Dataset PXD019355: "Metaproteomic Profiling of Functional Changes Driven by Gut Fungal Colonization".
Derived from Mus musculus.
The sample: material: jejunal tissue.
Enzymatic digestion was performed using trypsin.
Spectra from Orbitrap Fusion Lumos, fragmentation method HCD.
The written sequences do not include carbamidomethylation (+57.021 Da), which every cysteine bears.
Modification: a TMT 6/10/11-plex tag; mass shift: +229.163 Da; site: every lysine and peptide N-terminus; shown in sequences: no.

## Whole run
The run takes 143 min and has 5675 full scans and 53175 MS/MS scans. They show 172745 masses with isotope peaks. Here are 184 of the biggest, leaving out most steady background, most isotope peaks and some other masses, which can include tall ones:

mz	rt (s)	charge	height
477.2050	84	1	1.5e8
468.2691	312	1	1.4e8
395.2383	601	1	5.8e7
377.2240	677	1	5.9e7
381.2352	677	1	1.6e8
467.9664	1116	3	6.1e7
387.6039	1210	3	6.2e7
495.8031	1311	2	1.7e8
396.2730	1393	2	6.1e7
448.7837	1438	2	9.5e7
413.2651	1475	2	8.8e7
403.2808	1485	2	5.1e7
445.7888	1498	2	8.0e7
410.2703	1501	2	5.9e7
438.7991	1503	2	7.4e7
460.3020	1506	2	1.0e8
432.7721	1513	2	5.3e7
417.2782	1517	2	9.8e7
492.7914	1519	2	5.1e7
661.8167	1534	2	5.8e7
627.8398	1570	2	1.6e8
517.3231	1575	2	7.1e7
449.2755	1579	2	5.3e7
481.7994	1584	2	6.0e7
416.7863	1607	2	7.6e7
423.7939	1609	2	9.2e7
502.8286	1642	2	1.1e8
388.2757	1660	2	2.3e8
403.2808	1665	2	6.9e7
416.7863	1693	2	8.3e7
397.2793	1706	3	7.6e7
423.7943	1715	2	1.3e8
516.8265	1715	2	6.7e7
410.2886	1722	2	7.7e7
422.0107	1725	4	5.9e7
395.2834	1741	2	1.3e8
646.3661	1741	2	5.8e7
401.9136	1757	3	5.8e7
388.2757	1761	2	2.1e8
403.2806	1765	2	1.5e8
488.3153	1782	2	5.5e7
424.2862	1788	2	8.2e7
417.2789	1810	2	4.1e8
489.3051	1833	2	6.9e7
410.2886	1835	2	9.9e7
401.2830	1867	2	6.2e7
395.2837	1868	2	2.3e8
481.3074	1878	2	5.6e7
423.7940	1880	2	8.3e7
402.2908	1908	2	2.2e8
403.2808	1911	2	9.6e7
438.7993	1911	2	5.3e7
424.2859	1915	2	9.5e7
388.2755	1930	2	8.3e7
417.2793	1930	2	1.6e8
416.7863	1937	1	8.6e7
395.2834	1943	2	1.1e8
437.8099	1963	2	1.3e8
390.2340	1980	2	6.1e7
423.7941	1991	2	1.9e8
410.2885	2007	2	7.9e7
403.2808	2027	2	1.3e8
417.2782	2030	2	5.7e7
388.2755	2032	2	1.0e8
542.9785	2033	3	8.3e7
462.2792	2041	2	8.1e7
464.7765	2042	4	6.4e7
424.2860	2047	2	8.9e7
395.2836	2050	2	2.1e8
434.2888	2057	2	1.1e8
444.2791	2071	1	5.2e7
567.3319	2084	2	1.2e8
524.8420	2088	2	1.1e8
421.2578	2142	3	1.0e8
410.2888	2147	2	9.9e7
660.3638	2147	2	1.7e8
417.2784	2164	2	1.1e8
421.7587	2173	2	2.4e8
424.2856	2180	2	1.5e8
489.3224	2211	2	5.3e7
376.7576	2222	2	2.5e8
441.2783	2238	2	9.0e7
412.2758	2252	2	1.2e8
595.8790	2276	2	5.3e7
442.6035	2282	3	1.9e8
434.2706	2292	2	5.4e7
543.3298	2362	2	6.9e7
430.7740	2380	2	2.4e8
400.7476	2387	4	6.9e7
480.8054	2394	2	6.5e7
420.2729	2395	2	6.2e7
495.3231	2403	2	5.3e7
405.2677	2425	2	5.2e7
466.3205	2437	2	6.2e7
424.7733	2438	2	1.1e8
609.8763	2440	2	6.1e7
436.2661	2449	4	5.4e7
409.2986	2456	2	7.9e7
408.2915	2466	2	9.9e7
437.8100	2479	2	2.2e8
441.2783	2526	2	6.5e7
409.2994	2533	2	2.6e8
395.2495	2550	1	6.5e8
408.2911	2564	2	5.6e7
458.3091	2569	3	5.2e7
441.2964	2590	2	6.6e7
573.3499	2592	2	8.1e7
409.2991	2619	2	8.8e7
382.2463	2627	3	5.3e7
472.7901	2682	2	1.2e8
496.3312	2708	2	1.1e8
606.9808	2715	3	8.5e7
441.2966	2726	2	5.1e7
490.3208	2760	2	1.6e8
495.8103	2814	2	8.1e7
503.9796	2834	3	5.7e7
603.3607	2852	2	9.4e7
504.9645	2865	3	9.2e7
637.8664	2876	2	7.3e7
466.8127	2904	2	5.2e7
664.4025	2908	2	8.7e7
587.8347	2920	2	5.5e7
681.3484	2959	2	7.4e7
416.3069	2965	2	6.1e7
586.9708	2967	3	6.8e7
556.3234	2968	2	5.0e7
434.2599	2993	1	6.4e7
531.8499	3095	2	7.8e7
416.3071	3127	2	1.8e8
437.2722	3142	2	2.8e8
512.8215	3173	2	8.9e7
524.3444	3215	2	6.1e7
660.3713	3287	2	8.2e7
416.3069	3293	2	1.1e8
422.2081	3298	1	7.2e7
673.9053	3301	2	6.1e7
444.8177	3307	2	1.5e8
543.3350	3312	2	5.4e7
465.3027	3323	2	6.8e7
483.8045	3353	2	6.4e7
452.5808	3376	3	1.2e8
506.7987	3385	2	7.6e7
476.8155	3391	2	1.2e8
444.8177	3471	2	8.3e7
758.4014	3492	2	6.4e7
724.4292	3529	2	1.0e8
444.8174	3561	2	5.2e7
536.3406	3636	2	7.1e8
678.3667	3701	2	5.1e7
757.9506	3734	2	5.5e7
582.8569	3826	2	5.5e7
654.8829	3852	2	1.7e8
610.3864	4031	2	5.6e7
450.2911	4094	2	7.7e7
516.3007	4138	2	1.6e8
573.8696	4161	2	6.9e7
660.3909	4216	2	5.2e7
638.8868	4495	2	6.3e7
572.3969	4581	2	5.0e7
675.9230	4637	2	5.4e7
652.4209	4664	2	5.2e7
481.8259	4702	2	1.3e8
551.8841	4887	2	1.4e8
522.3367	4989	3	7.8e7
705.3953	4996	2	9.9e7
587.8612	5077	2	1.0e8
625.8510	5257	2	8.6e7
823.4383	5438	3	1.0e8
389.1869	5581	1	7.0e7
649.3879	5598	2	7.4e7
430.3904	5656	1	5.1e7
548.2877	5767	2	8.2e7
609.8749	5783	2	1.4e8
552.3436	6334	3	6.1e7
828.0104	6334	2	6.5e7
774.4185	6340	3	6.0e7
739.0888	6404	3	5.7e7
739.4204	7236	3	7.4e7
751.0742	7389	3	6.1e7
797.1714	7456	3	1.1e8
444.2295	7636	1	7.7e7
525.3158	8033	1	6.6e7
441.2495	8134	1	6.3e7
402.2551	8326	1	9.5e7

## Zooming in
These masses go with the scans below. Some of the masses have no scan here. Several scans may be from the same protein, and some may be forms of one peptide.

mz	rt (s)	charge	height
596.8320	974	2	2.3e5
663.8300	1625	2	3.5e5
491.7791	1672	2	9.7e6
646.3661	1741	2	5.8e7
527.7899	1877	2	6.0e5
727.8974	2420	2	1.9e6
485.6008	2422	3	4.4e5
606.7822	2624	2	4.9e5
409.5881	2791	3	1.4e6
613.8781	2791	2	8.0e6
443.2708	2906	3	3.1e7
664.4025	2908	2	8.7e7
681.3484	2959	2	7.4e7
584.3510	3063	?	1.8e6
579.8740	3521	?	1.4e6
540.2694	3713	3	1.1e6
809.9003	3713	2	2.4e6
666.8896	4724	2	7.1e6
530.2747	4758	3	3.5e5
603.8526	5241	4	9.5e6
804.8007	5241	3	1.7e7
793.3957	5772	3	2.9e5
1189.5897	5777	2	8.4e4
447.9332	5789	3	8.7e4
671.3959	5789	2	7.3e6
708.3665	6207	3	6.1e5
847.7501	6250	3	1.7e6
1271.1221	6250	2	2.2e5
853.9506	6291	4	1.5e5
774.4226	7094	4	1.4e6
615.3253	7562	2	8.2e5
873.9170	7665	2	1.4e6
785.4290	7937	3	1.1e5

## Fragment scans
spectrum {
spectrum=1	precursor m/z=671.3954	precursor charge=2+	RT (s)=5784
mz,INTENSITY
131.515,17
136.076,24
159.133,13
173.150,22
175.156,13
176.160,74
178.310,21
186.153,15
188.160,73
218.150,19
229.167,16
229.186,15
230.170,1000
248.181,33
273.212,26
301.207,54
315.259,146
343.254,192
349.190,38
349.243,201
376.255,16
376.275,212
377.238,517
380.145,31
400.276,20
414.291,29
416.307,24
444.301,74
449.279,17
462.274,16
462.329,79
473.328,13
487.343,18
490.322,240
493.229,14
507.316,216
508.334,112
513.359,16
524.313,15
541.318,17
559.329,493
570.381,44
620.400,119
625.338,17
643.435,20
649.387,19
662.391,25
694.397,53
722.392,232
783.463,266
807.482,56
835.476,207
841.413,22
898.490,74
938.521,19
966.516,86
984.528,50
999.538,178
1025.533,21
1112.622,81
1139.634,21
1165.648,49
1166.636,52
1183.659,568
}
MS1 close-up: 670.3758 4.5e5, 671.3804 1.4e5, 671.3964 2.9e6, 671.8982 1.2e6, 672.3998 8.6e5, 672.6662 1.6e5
Proposed peptide: LTDYLMK
Posterior probability: 99%
Competing matches: none in contention
From: Actin, cytoplasmic 1 (Actb, P60710) (or a close relative)
Annotated peaks: y1 376.275, y2 507.316, y3 620.400, y4 783.463, y5 898.490, y6 999.538, b1 343.254, b2 444.301, b3 559.329, b4 722.392, b5 835.476, b6 966.516, b3-H2O 541.318, a1 315.259, a2 416.307, a4 694.397, a5 807.482, a6 938.521, prec-H2O++ 662.391, TDY internal 380.145, TDYL internal 493.229, imm. Y 136.076, intact tag 230.170

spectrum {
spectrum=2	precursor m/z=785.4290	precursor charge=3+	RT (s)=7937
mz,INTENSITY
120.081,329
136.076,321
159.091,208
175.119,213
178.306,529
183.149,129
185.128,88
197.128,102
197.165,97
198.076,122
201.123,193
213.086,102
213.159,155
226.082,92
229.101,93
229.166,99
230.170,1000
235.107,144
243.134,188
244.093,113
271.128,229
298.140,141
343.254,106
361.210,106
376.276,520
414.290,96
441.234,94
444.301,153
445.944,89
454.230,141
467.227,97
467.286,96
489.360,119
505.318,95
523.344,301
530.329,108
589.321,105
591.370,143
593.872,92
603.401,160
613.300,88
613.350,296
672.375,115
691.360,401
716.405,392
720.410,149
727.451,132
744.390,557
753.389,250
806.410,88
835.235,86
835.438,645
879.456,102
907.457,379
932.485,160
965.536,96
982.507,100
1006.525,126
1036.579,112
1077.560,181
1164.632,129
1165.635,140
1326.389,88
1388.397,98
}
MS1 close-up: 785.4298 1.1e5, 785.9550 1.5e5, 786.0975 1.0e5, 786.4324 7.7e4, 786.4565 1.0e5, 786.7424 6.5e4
Proposed peptide: NTPAMYVAIQAVLSLYASGR
Posterior probability: 99%
Competing matches: none in contention
From: Actin, cytoplasmic 1 (Actb, P60710) (or a close relative)
Annotated peaks: y1 175.119, y7 753.389, y9 965.536, y10 1036.579, y11 1164.632, b4 613.350, b5 744.390, b6 907.457, b7 1006.525, b8 1077.560, a6 879.456, imm. Y 136.076, intact tag 230.170, y11 isotope 1165.635

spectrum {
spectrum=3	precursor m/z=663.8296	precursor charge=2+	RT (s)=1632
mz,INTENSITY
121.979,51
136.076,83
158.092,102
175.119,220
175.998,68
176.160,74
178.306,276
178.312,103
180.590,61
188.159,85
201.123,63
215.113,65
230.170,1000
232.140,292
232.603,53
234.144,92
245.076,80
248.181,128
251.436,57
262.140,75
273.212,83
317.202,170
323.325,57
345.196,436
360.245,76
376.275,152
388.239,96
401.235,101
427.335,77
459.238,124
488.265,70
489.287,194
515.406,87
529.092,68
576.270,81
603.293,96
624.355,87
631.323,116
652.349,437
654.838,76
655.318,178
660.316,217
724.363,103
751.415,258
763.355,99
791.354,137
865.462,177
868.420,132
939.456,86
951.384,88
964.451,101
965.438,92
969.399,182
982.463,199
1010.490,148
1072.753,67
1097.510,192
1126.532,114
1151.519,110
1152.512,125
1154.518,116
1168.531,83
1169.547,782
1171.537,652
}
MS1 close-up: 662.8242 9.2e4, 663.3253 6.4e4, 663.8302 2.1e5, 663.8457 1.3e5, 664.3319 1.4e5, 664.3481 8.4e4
Proposed peptide: DNGSGMCK
Posterior probability: 99%
Competing matches: none in contention
From: Actin, cytoplasmic 1 (Actb, P60710) (or a close relative)
Annotated peaks: y1 376.275, y4 724.363, y6 868.420, y7 982.463, b1 345.196, b2 459.238, b4 603.293, b5 660.316, b6 791.354, b7 951.384, y7-H2O 964.451, y7-NH3 965.438, a1 317.202, a3 488.265, a6 763.355, prec-NH3++ 655.318, intact tag 230.170

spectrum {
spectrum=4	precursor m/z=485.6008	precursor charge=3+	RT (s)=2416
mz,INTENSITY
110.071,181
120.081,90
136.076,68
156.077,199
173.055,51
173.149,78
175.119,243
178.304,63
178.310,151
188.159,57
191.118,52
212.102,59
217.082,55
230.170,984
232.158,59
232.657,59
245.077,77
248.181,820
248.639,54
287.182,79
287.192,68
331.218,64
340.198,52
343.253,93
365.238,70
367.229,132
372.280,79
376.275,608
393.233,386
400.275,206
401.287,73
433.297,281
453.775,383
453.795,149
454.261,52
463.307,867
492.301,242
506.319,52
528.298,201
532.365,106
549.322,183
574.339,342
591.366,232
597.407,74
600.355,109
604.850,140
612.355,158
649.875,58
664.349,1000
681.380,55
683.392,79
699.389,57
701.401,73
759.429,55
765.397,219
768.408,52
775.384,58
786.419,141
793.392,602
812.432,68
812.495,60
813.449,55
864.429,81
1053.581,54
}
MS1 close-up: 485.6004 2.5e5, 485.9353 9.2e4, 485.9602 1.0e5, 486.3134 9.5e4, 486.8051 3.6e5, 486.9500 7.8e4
Proposed peptide: YVGDEAQSK
Posterior probability: 99%
Competing matches: none in contention
From: Actin, cytoplasmic 1 (Actb, P60710) (or a close relative)
Annotated peaks: y1 376.275, y2 463.307, y2++ 232.158, y3 591.366, b1 393.233, b2 492.301, b3 549.322, b4 664.349, b5 793.392, b6 864.429, y3-NH3 574.339, y3-H2O++ 287.182, b5-H2O 775.384, a1 365.238, a5 765.397, GD internal 173.055, DE-CO internal 217.082, DE internal 245.077, imm. Y 136.076, intact tag 230.170

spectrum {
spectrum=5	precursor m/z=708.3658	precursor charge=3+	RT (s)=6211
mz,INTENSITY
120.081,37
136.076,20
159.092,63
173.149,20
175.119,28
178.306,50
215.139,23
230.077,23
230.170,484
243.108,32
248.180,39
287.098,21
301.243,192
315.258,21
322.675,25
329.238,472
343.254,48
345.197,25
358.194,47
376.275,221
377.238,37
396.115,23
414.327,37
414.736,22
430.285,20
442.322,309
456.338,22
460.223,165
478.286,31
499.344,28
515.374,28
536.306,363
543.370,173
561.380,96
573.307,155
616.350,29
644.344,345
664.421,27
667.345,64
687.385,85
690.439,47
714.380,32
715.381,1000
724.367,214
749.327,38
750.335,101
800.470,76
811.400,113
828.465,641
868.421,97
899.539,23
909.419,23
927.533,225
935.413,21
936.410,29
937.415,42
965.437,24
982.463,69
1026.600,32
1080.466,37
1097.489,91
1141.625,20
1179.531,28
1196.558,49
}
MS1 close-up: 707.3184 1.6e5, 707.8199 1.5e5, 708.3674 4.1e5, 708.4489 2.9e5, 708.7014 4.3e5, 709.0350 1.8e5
Compared with scan 3, the neutral mass is about 796.43 Da heavier. The peaks in common include scan 3's b1, y1, y4, y6 and y7.
Proposed peptide: DDIAALVVDNGSGMCK
Posterior probability: 99%
Competing matches: none in contention
From: Actin, cytoplasmic 1 (Actb, P60710)
Annotated peaks: y1 376.275, y2 536.306, y3 667.345, y4 724.367, y5 811.400, y6 868.421, y7 982.463, y8 1097.489, y9 1196.558, b1 345.197, b2 460.223, b3 573.307, b4 644.344, b5 715.381, b6 828.465, b7 927.533, b8 1026.600, b9 1141.625, y7-NH3 965.437, y8-NH3 1080.466, y9-NH3 1179.531, a4 616.350, a5 687.385, a6 800.470, a7 899.539, DN internal 230.077, DNG internal 287.098, intact tag 230.170

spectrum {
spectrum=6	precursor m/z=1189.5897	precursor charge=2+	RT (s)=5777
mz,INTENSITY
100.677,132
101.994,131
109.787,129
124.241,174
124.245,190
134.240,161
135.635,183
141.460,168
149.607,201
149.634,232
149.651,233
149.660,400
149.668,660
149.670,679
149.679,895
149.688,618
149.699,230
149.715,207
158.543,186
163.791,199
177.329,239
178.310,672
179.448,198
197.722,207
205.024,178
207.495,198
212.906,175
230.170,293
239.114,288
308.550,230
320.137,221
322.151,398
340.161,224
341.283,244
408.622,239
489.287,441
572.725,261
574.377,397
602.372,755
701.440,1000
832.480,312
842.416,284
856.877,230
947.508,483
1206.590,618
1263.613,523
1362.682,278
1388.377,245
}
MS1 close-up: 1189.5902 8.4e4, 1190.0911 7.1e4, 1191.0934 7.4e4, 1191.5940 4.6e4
Proposed peptide: TTGIVMDSGDGVTHTVPIYEG
Posterior probability: 90%
Competing matches: none in contention
From: Actin, cytoplasmic 1 (Actb, P60710) (or a close relative)
Annotated peaks: b3 489.287, b4 602.372, b5 701.440, b6 832.480, b7 947.508, b10 1206.590, b11 1263.613, b12 1362.682, b15-H2O++ 842.416, a4 574.377, THT-H2O internal 322.151, THT internal 340.161, intact tag 230.170

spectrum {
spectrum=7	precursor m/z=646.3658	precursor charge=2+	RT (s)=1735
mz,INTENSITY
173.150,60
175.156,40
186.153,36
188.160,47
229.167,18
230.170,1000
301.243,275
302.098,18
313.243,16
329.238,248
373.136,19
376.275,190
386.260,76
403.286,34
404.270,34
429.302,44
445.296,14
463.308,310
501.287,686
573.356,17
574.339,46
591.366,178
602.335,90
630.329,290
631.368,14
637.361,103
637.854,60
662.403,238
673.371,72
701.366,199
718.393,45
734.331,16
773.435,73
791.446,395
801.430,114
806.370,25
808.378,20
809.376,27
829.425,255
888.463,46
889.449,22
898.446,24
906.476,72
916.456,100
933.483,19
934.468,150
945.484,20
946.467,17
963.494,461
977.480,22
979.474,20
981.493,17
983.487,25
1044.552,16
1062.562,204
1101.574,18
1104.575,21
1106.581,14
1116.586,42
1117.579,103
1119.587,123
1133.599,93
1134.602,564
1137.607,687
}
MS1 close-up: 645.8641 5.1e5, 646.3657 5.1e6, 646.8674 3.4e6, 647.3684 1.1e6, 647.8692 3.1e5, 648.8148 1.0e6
Relative to scan 4, the neutral mass is about 163.06 Da lighter. Recurring here: that scan's y1, y2 and y3. Shifted by that mass: that scan's b2 to 329.238 (b1 here), b3 to 386.260 (b2 here), b4 to 501.287 (b3 here), b5 to 630.329 (b4 here), b6 to 701.366 (b5 here).
Proposed peptide: VGDEAQSK
Posterior probability: 99%
Competing matches: none in contention
From: Actin, cytoplasmic 1 (Actb, P60710) (or a close relative)
Annotated peaks: y1 376.275, y2 463.308, y3 591.366, y4 662.403, y5 791.446, y6 906.476, y7 963.494, b1 329.238, b2 386.260, b3 501.287, b4 630.329, b5 701.366, b6 829.425, b7 916.456, y2-H2O 445.296, y3-H2O 573.356, y3-NH3 574.339, y5-H2O 773.435, y6-H2O 888.463, y6-NH3 889.449, y7-H2O 945.484, y7-NH3 946.467, b7-H2O 898.446, a1 301.243, a4 602.335, a5 673.371, a6 801.430, prec-H2O++ 637.361, prec-NH3++ 637.854, GDE internal 302.098, GDEA internal 373.136, intact tag 230.170

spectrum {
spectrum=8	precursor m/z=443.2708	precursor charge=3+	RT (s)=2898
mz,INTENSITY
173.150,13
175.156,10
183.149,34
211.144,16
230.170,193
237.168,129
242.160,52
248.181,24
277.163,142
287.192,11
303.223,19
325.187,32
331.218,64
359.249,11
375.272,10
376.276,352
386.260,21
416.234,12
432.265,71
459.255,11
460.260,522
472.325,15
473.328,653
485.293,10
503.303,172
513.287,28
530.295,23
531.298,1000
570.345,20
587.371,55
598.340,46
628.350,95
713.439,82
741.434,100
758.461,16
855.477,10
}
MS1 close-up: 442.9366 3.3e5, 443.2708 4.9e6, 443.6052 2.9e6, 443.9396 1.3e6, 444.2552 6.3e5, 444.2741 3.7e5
Proposed peptide: TEAPLNPK
Posterior probability: 99%
Competing matches: none in contention
From: Actin, cytoplasmic 1 (Actb, P60710) (or a close relative)
Annotated peaks: y1 376.276, y2 473.328, y2++ 237.168, y3 587.371, b1 331.218, b2 460.260, b3 531.298, b4 628.350, b5 741.434, b6 855.477, y1-NH3 359.249, y3-NH3 570.345, b3-H2O 513.287, a1 303.223, a2 432.265, a3 503.303, a5 713.439, PL-CO internal 183.149, PL internal 211.144, PLN internal 325.187, intact tag 230.170

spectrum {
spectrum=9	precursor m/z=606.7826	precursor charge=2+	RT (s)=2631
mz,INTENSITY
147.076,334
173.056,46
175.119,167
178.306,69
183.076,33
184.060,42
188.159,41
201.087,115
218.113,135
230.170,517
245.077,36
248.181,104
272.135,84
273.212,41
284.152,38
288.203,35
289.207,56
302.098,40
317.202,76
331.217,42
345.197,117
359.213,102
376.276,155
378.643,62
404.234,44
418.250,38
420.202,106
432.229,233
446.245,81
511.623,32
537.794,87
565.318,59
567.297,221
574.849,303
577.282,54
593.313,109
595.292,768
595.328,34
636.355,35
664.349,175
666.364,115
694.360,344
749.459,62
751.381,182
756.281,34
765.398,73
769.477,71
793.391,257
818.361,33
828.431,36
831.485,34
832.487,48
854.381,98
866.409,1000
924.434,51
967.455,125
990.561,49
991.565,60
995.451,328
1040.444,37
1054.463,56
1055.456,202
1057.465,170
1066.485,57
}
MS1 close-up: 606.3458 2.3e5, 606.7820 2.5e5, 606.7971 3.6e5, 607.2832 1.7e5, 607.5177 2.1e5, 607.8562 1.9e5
Proposed peptide: DSYVGDEAQ
Posterior probability: 99%
Competing matches: none in contention
From: Actin, cytoplasmic 1 (Actb, P60710) (or a close relative)
Annotated peaks: y1 147.076, y2 218.113, b1 345.197, b2 432.229, b3 595.292, b4 694.360, b5 751.381, b6 866.409, b7 995.451, b8 1066.485, y2-NH3 201.087, b3-H2O 577.282, a1 317.202, a2 404.234, a3 567.297, a4 666.364, a7 967.455, GD internal 173.056, DE internal 245.077, GDE internal 302.098, intact tag 230.170

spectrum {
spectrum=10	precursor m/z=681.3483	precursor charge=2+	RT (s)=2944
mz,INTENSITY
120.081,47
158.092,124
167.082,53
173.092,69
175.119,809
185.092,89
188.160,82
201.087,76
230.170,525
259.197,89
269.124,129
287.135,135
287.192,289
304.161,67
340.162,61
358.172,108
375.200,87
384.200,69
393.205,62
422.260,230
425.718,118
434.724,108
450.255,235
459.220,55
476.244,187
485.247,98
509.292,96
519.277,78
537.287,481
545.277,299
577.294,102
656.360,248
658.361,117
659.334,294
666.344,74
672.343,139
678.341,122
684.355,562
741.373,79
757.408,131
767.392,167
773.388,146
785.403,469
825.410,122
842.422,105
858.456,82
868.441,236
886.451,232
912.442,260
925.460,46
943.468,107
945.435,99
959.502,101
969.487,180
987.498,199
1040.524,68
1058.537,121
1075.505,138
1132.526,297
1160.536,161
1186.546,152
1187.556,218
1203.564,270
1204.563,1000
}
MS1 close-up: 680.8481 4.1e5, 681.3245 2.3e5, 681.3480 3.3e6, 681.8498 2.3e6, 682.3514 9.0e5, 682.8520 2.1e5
Proposed peptide: GYSFTTTAER
Posterior probability: 99%
Competing matches: none in contention
From: Actin, cytoplasmic 1 (Actb, P60710) (or a close relative)
Annotated peaks: y1 175.119, y2 304.161, y3 375.200, y4 476.244, y5 577.294, y6 678.341, y7 825.410, y8 912.442, y9 1075.505, b1 287.192, b2 450.255, b3 537.287, b4 684.355, b5 785.403, b6 886.451, b7 987.498, b8 1058.537, y1-NH3 158.092, y2-NH3 287.135, y3-NH3 358.172, y4-NH3 459.220, b3-H2O 519.277, b4-H2O 666.344, b5-H2O 767.392, b6-H2O 868.441, b7-H2O 969.487, b8-H2O 1040.524, a1 259.197, a2 422.260, a3 509.292, a4 656.360, a5 757.408, a6 858.456, a7 959.502, prec-H2O++ 672.343, TA internal 173.092, AE internal 201.087, imm. F 120.081, intact tag 230.170

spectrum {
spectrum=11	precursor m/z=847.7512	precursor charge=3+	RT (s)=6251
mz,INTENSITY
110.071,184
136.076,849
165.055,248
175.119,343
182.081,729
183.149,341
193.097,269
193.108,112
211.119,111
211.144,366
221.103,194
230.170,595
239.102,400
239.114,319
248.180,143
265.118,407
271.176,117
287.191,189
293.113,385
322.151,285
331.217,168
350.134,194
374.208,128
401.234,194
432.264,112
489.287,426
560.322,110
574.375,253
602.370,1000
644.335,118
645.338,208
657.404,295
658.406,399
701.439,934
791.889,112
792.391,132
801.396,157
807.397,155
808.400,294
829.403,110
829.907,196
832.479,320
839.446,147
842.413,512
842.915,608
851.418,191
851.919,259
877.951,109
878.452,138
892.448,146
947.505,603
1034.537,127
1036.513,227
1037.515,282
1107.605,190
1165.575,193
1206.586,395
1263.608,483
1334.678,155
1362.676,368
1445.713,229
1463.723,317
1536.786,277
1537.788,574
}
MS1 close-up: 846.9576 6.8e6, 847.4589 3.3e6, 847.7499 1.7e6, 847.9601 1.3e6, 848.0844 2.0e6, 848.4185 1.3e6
Against scan 6, the neutral mass is about 163.07 Da heavier. The peaks in common include that scan's b3, b4, b5, b6, b7, b10, b11 and b12.
Proposed peptide: TTGIVMDSGDGVTHTVPIYEGY
Posterior probability: 99%
Competing matches: none in contention
From: Actin, cytoplasmic 1 (Actb, P60710) (or a close relative)
Annotated peaks: y1 182.081, y2 239.102, b1 331.217, b2 432.264, b3 489.287, b4 602.370, b5 701.439, b6 832.479, b7 947.505, b8 1034.537, b10 1206.586, b11 1263.608, b12 1362.676, b13 1463.723, b15++ 851.418, y3-H2O 350.134, b13-H2O 1445.713, b14-H2O++ 791.889, b15-H2O++ 842.413, a4 574.375, a12 1334.678, PI-CO internal 183.149, TH-CO internal 211.119, PI internal 211.144, TH-H2O internal 221.103, TH internal 239.114, YE-CO internal 265.118, YE internal 293.113, PIY internal 374.208, imm. H 110.071, imm. Y 136.076, intact tag 230.170, b14-H2O++ isotope 792.391, b15-H2O++ isotope 842.915, b15++ isotope 851.919

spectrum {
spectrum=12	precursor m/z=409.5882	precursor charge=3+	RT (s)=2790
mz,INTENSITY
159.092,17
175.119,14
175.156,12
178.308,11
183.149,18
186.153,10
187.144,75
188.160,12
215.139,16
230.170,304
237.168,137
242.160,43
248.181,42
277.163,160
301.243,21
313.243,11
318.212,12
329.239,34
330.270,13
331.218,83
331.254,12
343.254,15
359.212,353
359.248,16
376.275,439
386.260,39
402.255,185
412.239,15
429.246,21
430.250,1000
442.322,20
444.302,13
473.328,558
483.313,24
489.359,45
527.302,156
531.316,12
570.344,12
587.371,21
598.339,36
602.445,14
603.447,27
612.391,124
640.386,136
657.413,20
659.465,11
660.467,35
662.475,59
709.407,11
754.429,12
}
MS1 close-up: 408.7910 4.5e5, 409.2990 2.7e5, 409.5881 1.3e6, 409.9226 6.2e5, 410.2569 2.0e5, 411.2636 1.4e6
Compared with scan 8, this peptide measures about 101.05 Da lighter. The peaks in common include that scan's y1, y2, y2++ and y3. Moved by the same mass: scan 8's b2 to 359.212 (b1 here), b3 to 430.250 (b2 here), b4 to 527.302 (b3 here), b5 to 640.386 (b4 here), b6 to 754.429 (b5 here).
Proposed peptide: EAPLNPK
Posterior probability: 99%
Competing matches: none in contention
From: Actin, cytoplasmic 1 (Actb, P60710) (or a close relative)
Annotated peaks: y1 376.275, y2 473.328, y2++ 237.168, y3 587.371, b1 359.212, b2 430.250, b3 527.302, b4 640.386, b5 754.429, y1-NH3 359.248, y3-NH3 570.344, b2-H2O 412.239, a1 331.218, a2 402.255, a4 612.391, intact tag 230.170

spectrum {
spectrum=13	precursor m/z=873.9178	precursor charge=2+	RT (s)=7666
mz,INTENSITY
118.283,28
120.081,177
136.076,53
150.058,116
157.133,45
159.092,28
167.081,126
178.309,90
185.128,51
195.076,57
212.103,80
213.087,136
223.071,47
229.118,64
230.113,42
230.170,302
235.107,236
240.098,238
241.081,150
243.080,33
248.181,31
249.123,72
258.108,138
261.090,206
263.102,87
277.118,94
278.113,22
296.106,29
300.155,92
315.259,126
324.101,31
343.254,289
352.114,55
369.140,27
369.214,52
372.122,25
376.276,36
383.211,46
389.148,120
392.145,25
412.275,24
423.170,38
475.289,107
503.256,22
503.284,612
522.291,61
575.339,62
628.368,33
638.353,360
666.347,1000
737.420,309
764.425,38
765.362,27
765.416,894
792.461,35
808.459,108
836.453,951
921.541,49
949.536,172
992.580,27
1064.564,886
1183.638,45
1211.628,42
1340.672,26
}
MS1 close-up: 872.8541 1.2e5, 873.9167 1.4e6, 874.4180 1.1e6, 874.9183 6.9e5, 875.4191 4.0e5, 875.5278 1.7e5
Proposed peptide: LCYVALDFEQEM
Posterior probability: 99%
Competing matches: none in contention
From: Actin, cytoplasmic 1 (Actb, P60710) (or a close relative)
Annotated peaks: y1 150.058, b1 343.254, b2 503.284, b3 666.347, b4 765.416, b5 836.453, b6 949.536, b7 1064.564, b8 1211.628, b9 1340.672, y2-H2O 261.090, y3-H2O 389.148, a1 315.259, a2 475.289, a3 638.353, a4 737.420, a5 808.459, a6 921.541, a8 1183.638, AL-CO internal 157.133, AL internal 185.128, LD internal 229.118, EQ-CO internal 230.113, DF-CO internal 235.107, EQ-H2O internal 240.098, FE-CO internal 249.123, EQ internal 258.108, DF internal 263.102, FE internal 277.118, CY-CO internal 296.106, ALD internal 300.155, CY internal 324.101, DFE internal 392.145, CYV internal 423.170, imm. F 120.081, imm. Y 136.076, intact tag 230.170

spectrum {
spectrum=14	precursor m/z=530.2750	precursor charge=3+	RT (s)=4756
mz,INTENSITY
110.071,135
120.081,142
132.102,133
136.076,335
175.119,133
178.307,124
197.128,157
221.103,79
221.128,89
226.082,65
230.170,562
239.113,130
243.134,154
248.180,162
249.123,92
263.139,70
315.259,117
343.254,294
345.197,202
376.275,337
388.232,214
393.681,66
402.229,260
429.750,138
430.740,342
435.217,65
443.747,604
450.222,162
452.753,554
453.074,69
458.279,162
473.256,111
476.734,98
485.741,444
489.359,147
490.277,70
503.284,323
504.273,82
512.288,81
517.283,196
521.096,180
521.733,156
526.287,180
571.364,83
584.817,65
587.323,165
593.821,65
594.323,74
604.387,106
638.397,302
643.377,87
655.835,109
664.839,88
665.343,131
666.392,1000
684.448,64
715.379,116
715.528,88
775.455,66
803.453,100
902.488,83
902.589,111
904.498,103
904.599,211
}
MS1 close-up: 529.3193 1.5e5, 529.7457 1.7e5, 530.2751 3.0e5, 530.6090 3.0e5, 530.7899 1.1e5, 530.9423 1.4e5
Proposed peptide: IWHHTFYNEL
Posterior probability: 99%
Competing matches: none in contention
From: Actin, cytoplasmic 1 (Actb, P60710) (or a close relative)
Annotated peaks: y1 132.102, b1 343.254, b3 666.392, b4 803.453, b4++ 402.229, b5 904.498, b5++ 452.753, b6++ 526.287, b8++ 664.839, y2-H2O 243.134, b5-H2O++ 443.747, b6-H2O++ 517.283, b8-H2O++ 655.835, a1 315.259, a3 638.397, a4 775.455, HT-H2O internal 221.103, TF-CO internal 221.128, HT internal 239.113, TF internal 249.123, imm. H 110.071, imm. F 120.081, imm. Y 136.076, intact tag 230.170, b8++ isotope 665.343

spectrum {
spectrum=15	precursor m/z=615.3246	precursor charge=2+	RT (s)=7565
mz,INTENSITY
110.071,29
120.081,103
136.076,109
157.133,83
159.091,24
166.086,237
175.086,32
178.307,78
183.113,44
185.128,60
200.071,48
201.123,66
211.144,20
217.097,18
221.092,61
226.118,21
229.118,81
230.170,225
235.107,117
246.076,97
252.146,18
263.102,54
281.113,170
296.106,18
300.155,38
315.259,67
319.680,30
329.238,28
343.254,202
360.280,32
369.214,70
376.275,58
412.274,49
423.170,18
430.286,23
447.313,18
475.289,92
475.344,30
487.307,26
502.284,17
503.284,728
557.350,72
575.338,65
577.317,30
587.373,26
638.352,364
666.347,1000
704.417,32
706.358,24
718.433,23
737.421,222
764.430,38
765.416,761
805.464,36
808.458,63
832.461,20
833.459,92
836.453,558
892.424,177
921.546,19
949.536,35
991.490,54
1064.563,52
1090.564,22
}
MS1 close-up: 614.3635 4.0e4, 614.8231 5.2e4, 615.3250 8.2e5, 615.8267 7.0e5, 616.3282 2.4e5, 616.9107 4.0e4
Against scan 13, the neutral mass is about 517.19 Da lighter. The peaks in common include that scan's b1, b2, b3, b4, b5, b6 and b7.
Proposed peptide: LCYVALDF
Posterior probability: 99%
Competing matches: none in contention
From: Actin, cytoplasmic 1 (Actb, P60710) (or a close relative)
Annotated peaks: y1 166.086, y2 281.113, b1 343.254, b2 503.284, b3 666.347, b4 765.416, b5 836.453, b6 949.536, b7 1064.563, y2-H2O 263.102, a1 315.259, a2 475.289, a3 638.352, a4 737.421, a5 808.458, a6 921.546, AL-CO internal 157.133, AL internal 185.128, LD-CO internal 201.123, LD internal 229.118, ALD internal 300.155, CYV internal 423.170, imm. F 120.081, imm. Y 136.076, intact tag 230.170

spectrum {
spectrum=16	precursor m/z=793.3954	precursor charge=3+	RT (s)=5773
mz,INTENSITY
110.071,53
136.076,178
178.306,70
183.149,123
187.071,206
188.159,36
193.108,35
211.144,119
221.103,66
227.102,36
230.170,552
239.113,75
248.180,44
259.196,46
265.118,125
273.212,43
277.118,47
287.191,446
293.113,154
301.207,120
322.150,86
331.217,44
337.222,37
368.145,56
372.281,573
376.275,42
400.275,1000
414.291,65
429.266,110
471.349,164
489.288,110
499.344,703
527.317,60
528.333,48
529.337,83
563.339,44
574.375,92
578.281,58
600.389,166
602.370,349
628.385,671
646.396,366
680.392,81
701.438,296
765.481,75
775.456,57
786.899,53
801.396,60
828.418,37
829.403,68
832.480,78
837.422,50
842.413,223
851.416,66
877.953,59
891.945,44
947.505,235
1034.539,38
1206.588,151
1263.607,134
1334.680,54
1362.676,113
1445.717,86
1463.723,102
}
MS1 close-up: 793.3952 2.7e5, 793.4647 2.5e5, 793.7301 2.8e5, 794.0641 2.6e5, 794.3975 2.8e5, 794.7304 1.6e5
The same neutral mass as scan 6, at another charge and at about the same time. The peaks in common include scan 6's b3, b4, b5, b6, b7, b10, b11 and b12.
Proposed peptide: TTGIVMDSGDGVTHTVPIYEG
Posterior probability: 99%
Competing matches: none in contention
From: Actin, cytoplasmic 1 (Actb, P60710) (or a close relative)
Annotated peaks: y3 368.145, y5 578.281, b1 331.217, b3 489.288, b4 602.370, b5 701.438, b6 832.480, b7 947.505, b8 1034.539, b10 1206.588, b11 1263.607, b12 1362.676, b13 1463.723, b15++ 851.416, y2-H2O 187.071, b13-H2O 1445.717, b15-H2O++ 842.413, b16-H2O++ 891.945, a4 574.375, a12 1334.680, imm. H 110.071, imm. Y 136.076, intact tag 230.170

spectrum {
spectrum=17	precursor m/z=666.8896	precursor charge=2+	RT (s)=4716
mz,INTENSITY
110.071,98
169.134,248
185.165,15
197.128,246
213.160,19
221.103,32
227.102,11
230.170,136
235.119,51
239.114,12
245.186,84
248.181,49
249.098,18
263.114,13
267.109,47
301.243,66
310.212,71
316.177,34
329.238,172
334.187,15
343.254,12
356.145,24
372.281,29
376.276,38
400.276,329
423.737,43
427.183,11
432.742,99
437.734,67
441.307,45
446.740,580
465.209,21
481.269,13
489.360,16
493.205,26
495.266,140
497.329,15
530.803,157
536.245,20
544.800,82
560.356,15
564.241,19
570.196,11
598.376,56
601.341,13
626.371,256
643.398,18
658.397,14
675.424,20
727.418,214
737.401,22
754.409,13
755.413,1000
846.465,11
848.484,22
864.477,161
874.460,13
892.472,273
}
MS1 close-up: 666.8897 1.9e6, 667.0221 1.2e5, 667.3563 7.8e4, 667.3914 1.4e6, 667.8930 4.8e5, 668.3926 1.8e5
Proposed peptide: VAPEEHPVLL
Posterior probability: 99%
Competing matches: none in contention
From: Actin, cytoplasmic 1 (Actb, P60710) (or a close relative)
Annotated peaks: y2 245.186, y4 441.307, b1 329.238, b2 400.276, b3 497.329, b4 626.371, b5 755.413, b6 892.472, b6++ 446.740, b7++ 495.266, b8++ 544.800, b9++ 601.341, b5-H2O 737.401, b6-H2O 874.460, b6-H2O++ 437.734, a1 301.243, a2 372.281, a4 598.376, a5 727.418, a6 864.477, PV-CO internal 169.134, VL-CO internal 185.165, PV internal 197.128, VL internal 213.160, PE internal 227.102, HP internal 235.119, EH-CO internal 239.114, EH-H2O internal 249.098, EH internal 267.109, PVL internal 310.212, HPV internal 334.187, PEE internal 356.145, APEE internal 427.183, PEEH internal 493.205, imm. H 110.071, intact tag 230.170

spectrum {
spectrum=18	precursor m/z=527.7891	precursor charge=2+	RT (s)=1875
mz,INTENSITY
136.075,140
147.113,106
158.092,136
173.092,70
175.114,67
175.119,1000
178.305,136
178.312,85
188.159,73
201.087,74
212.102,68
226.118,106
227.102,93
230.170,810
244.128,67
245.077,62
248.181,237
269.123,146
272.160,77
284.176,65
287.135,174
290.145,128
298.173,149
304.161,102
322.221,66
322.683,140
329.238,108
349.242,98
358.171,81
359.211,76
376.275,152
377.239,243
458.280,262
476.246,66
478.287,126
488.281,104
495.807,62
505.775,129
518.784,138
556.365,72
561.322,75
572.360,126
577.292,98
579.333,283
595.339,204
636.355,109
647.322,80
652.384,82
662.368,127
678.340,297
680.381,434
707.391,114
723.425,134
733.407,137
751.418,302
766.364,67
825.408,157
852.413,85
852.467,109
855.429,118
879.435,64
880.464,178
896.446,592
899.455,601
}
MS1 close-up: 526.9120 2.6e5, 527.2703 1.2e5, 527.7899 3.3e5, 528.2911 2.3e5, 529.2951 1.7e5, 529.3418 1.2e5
Compared with scan 10, the neutral mass is about 307.12 Da lighter. Recurring here: that scan's y1, y2, y4, y5 and y6. Shifted by that mass: that scan's b4 to 377.239 (b1 here), b5 to 478.287 (b2 here), b6 to 579.333 (b3 here), b7 to 680.381 (b4 here), b8 to 751.418 (b5 here).
Proposed peptide: FTTTAER
Posterior probability: 99%
Competing matches: none in contention
From: Actin, cytoplasmic 1 (Actb, P60710) (or a close relative)
Annotated peaks: y1 175.119, y2 304.161, y4 476.246, y5 577.292, y6 678.340, b1 377.239, b2 478.287, b3 579.333, b4 680.381, b5 751.418, b6 880.464, y1-NH3 158.092, y2-NH3 287.135, y3-NH3 358.171, b3-H2O 561.322, b4-H2O 662.368, b5-H2O 733.407, a1 349.242, a4 652.384, a5 723.425, a6 852.467, prec-H2O++ 518.784, intact tag 230.170

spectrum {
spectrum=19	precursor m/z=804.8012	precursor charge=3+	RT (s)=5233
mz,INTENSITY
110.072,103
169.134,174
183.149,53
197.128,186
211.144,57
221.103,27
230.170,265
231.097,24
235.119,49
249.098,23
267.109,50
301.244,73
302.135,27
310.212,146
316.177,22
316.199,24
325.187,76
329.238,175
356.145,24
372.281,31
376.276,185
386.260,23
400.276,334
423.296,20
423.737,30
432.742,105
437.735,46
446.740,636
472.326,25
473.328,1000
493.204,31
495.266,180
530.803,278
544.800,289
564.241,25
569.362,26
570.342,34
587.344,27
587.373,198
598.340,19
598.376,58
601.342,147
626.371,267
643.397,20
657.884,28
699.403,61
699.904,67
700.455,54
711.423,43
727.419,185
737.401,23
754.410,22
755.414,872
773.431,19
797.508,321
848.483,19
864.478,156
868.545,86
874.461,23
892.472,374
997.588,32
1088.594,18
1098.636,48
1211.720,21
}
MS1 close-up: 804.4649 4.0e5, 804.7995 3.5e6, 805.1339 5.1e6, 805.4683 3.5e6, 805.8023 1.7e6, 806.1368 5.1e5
Compared with scan 17, the neutral mass is about 1079.62 Da heavier. Shared peaks include scan 17's b2, b4, b5, b6, b6++, b7++, b8++ and b9++.
Proposed peptide: VAPEEHPVLLTEAPLNPK
Posterior probability: 99%
Competing matches: none in contention
From: Actin, cytoplasmic 1 (Actb, P60710) (or a close relative)
Annotated peaks: y1 376.276, y2 473.328, y3 587.373, y4 700.455, y5 797.508, y6 868.545, y7 997.588, y8 1098.636, y9 1211.720, b1 329.238, b2 400.276, b4 626.371, b5 755.414, b6 892.472, b6++ 446.740, b7++ 495.266, b8 1088.594, b8++ 544.800, b9++ 601.342, b10++ 657.884, y3-H2O 569.362, y3-NH3 570.342, b5-H2O 737.401, b6-H2O 874.461, b6-H2O++ 437.735, b11-H2O++ 699.403, a1 301.244, a2 372.281, a4 598.376, a5 727.419, a6 864.478, PV-CO internal 169.134, PL-CO internal 183.149, PV internal 197.128, PL internal 211.144, TE internal 231.097, HP internal 235.119, EH-H2O internal 249.098, EH internal 267.109, TEA internal 302.135, PVL internal 310.212, PLN internal 325.187, PEE internal 356.145, PVLL internal 423.296, PEEH internal 493.204, imm. H 110.072, intact tag 230.170, b11-H2O++ isotope 699.904

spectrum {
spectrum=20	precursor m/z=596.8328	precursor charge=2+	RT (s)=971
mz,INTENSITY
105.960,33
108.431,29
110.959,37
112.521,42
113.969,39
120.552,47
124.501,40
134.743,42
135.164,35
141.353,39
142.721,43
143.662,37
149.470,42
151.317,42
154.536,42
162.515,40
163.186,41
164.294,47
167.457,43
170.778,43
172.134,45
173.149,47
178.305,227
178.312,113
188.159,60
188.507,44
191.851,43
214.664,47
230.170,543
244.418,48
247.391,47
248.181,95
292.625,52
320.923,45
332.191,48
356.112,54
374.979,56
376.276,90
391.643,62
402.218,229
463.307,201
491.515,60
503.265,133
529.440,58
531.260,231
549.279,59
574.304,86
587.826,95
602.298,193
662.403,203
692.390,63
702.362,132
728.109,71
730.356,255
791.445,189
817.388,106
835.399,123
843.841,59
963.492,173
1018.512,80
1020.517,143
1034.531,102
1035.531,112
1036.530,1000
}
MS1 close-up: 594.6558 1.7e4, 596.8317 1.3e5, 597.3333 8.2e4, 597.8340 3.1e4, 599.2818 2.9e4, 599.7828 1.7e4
Compared with scan 7, the neutral mass is about 99.07 Da lighter. Recurring here: scan 7's y1, y2, y4 and y5. Moved by the same mass: scan 7's b3 to 402.218 (b2 here), b4 to 531.260 (b3 here), b5 to 602.298 (b4 here), b6 to 730.356 (b5 here), b7 to 817.388 (b6 here).
Proposed peptide: GDEAQSK
Posterior probability: 95%
Competing matches: none in contention
From: Actin, cytoplasmic 1 (Actb, P60710) (or a close relative)
Annotated peaks: y1 376.276, y2 463.307, y4 662.403, y5 791.445, b2 402.218, b3 531.260, b4 602.298, b5 730.356, b6 817.388, a3 503.265, a4 574.304, a5 702.362, prec-H2O++ 587.826, intact tag 230.170

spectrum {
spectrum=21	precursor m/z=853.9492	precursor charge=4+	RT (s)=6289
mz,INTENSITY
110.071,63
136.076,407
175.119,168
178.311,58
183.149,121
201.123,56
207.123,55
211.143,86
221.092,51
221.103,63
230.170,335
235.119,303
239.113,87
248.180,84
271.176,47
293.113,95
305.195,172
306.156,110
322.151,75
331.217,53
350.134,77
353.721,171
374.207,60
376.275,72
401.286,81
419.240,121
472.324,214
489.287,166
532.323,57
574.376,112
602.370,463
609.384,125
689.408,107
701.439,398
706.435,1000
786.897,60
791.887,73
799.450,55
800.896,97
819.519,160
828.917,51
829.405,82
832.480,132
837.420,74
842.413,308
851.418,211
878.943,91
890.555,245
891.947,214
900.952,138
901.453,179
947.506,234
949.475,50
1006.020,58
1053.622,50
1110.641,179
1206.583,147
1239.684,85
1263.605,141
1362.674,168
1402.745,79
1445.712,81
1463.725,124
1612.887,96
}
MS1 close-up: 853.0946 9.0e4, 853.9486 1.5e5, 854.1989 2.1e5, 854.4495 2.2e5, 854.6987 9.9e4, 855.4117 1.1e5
Compared with scan 11, this peptide measures about 871.54 Da heavier. The peaks in common include that scan's b5, b6, b7, b10, b11, b12, b13 and b15++. Moved by the same mass: that scan's y1 to 1053.622 (y9 here), y2 to 1110.641 (y10 here).
Proposed peptide: TTGIVMDSGDGVTHTVPIYEGYALPHAILR
Posterior probability: 99%
Competing matches: none in contention
From: Actin, cytoplasmic 1 (Actb, P60710) (or a close relative)
Annotated peaks: y1 175.119, y3 401.286, y4 472.324, y5 609.384, y5++ 305.195, y6 706.435, y6++ 353.721, y7 819.519, y8 890.555, y9 1053.622, y10 1110.641, y11 1239.684, y12 1402.745, y14 1612.887, b1 331.217, b3 489.287, b4 602.370, b5 701.439, b6 832.480, b7 947.506, b10 1206.583, b11 1263.605, b12 1362.674, b13 1463.725, b14++ 800.896, b15++ 851.418, b16++ 900.952, b17++ 949.475, b18++ 1006.020, y2-NH3 271.176, y6-NH3 689.408, b13-H2O 1445.712, b14-H2O++ 791.887, b15-H2O++ 842.413, b16-H2O++ 891.947, a4 574.376, PI-CO internal 183.149, VT internal 201.123, PH-CO internal 207.123, PI internal 211.143, GY internal 221.092, TH-H2O internal 221.103, PH internal 235.119, TH internal 239.113, YE internal 293.113, PHA internal 306.156, YEG internal 350.134, PIY internal 374.207, ALPH internal 419.240, PHAIL internal 532.323, imm. H 110.071, imm. Y 136.076, intact tag 230.170, b16++ isotope 901.453

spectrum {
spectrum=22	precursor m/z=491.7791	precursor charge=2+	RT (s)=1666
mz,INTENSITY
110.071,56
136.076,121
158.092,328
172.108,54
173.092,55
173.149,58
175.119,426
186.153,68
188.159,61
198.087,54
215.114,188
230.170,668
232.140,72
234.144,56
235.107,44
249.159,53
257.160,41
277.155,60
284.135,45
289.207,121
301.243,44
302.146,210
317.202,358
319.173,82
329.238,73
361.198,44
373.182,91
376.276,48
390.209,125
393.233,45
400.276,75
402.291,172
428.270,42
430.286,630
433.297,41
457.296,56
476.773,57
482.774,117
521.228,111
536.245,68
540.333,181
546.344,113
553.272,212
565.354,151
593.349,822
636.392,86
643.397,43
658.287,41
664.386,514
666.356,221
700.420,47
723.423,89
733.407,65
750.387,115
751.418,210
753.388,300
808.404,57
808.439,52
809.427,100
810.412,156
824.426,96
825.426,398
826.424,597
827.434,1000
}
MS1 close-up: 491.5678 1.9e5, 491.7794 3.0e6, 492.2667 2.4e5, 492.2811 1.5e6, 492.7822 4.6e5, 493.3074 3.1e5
Proposed peptide: SLYASGR
Posterior probability: 99%
Competing matches: none in contention
From: Actin, cytoplasmic 1 (Actb, P60710) (or a close relative)
Annotated peaks: y1 175.119, y2 232.140, y3 319.173, y4 390.209, y5 553.272, y6 666.356, b1 317.202, b2 430.286, b3 593.349, b4 664.386, b5 751.418, b6 808.439, y1-NH3 158.092, y2-NH3 215.114, y3-NH3 302.146, y4-NH3 373.182, y5-NH3 536.245, b5-H2O 733.407, a1 289.207, a2 402.291, a3 565.354, a4 636.392, a5 723.423, prec-H2O++ 482.774, YA internal 235.107, LY-CO internal 249.159, LY internal 277.155, imm. Y 136.076, intact tag 230.170

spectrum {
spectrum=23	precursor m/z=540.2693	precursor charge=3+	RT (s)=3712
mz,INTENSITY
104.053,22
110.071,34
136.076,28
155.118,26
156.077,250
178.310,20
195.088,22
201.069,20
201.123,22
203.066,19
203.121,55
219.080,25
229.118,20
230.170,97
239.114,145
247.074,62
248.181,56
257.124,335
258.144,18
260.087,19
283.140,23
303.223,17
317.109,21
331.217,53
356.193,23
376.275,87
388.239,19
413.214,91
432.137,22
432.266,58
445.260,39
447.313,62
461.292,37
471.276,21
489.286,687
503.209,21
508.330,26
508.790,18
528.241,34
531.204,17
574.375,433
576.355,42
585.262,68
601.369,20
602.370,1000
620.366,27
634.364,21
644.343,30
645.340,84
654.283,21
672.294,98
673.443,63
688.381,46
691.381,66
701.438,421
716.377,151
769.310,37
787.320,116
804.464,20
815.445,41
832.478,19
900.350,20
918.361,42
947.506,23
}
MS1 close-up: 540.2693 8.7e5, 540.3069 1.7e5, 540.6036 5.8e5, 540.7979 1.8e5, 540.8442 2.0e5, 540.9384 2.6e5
Compared with scan 16, the neutral mass is about 759.38 Da lighter. The peaks in common include that scan's b1, b3, b4, b5, b6 and b7.
Proposed peptide: TTGIVMDSGDGVTH
Posterior probability: 99%
Competing matches: none in contention
From: Actin, cytoplasmic 1 (Actb, P60710) (or a close relative)
Annotated peaks: y1 156.077, y2 257.124, y3 356.193, y4 413.214, y5 528.241, y6 585.262, y7 672.294, y8 787.320, y9 918.361, b1 331.217, b2 432.266, b3 489.286, b4 602.370, b5 701.438, b6 832.478, b7 947.506, y2-H2O 239.114, y7-H2O 654.283, y8-H2O 769.310, y9-H2O 900.350, b3-H2O 471.276, a1 303.223, a3 461.292, a4 574.375, a5 673.443, VT internal 201.123, DS internal 203.066, MD-CO internal 219.080, MD internal 247.074, GVT internal 258.144, DSG internal 260.087, SGDG internal 317.109, imm. M 104.053, imm. H 110.071, intact tag 230.170

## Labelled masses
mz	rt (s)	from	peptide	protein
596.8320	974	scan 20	GDEAQSK	Actb (or a close relative)
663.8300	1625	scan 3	DNGSGMCK	Actb (or a close relative)
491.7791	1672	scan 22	SLYASGR	Actb (or a close relative)
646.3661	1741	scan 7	VGDEAQSK	Actb (or a close relative)
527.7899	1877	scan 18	FTTTAER	Actb (or a close relative)
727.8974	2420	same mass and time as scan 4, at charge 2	YVGDEAQSK	Actb (or a close relative)
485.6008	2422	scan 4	YVGDEAQSK	Actb (or a close relative)
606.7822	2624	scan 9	DSYVGDEAQ	Actb (or a close relative)
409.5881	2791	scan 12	EAPLNPK	Actb (or a close relative)
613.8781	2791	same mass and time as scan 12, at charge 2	EAPLNPK	Actb (or a close relative)
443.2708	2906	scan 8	TEAPLNPK	Actb (or a close relative)
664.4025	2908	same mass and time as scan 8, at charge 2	TEAPLNPK	Actb (or a close relative)
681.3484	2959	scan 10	GYSFTTTAER	Actb (or a close relative)
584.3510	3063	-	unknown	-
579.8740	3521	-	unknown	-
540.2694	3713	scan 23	TTGIVMDSGDGVTH	Actb (or a close relative)
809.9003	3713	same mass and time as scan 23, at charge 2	TTGIVMDSGDGVTH	Actb (or a close relative)
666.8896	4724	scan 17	VAPEEHPVLL	Actb (or a close relative)
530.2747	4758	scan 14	IWHHTFYNEL	Actb (or a close relative)
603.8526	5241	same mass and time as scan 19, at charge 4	VAPEEHPVLLTEAPLNPK	Actb (or a close relative)
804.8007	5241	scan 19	VAPEEHPVLLTEAPLNPK	Actb (or a close relative)
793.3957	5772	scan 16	TTGIVMDSGDGVTHTVPIYEG	Actb (or a close relative)
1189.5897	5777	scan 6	TTGIVMDSGDGVTHTVPIYEG	Actb (or a close relative)
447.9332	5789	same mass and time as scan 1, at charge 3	LTDYLMK	Actb (or a close relative)
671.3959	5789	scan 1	LTDYLMK	Actb (or a close relative)
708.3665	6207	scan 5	DDIAALVVDNGSGMCK	Actb
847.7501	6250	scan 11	TTGIVMDSGDGVTHTVPIYEGY	Actb (or a close relative)
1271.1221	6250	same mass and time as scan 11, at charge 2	TTGIVMDSGDGVTHTVPIYEGY	Actb (or a close relative)
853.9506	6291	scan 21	TTGIVMDSGDGVTHTVPIYEGYALPHAILR	Actb (or a close relative)
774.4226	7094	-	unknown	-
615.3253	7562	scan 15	LCYVALDF	Actb (or a close relative)
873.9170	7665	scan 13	LCYVALDFEQEM	Actb (or a close relative)
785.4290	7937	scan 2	NTPAMYVAIQAVLSLYASGR	Actb (or a close relative)

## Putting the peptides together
- Scans 1, 2, 3, 4, 5, 6, 7, 8, 9, 10, 11, 12, 13, 14, 15, 16, 17, 18, 19, 20, 21, 22 and 23: 22 peptides of Actin, cytoplasmic 1 (Actb, P60710). These scans cover residues 3-18, 51-61, 85-94, 96-113, 128-177, 185-191, 197-206 and 216-227 of its 375 residues. 21 of the peptides could also come from a close relative.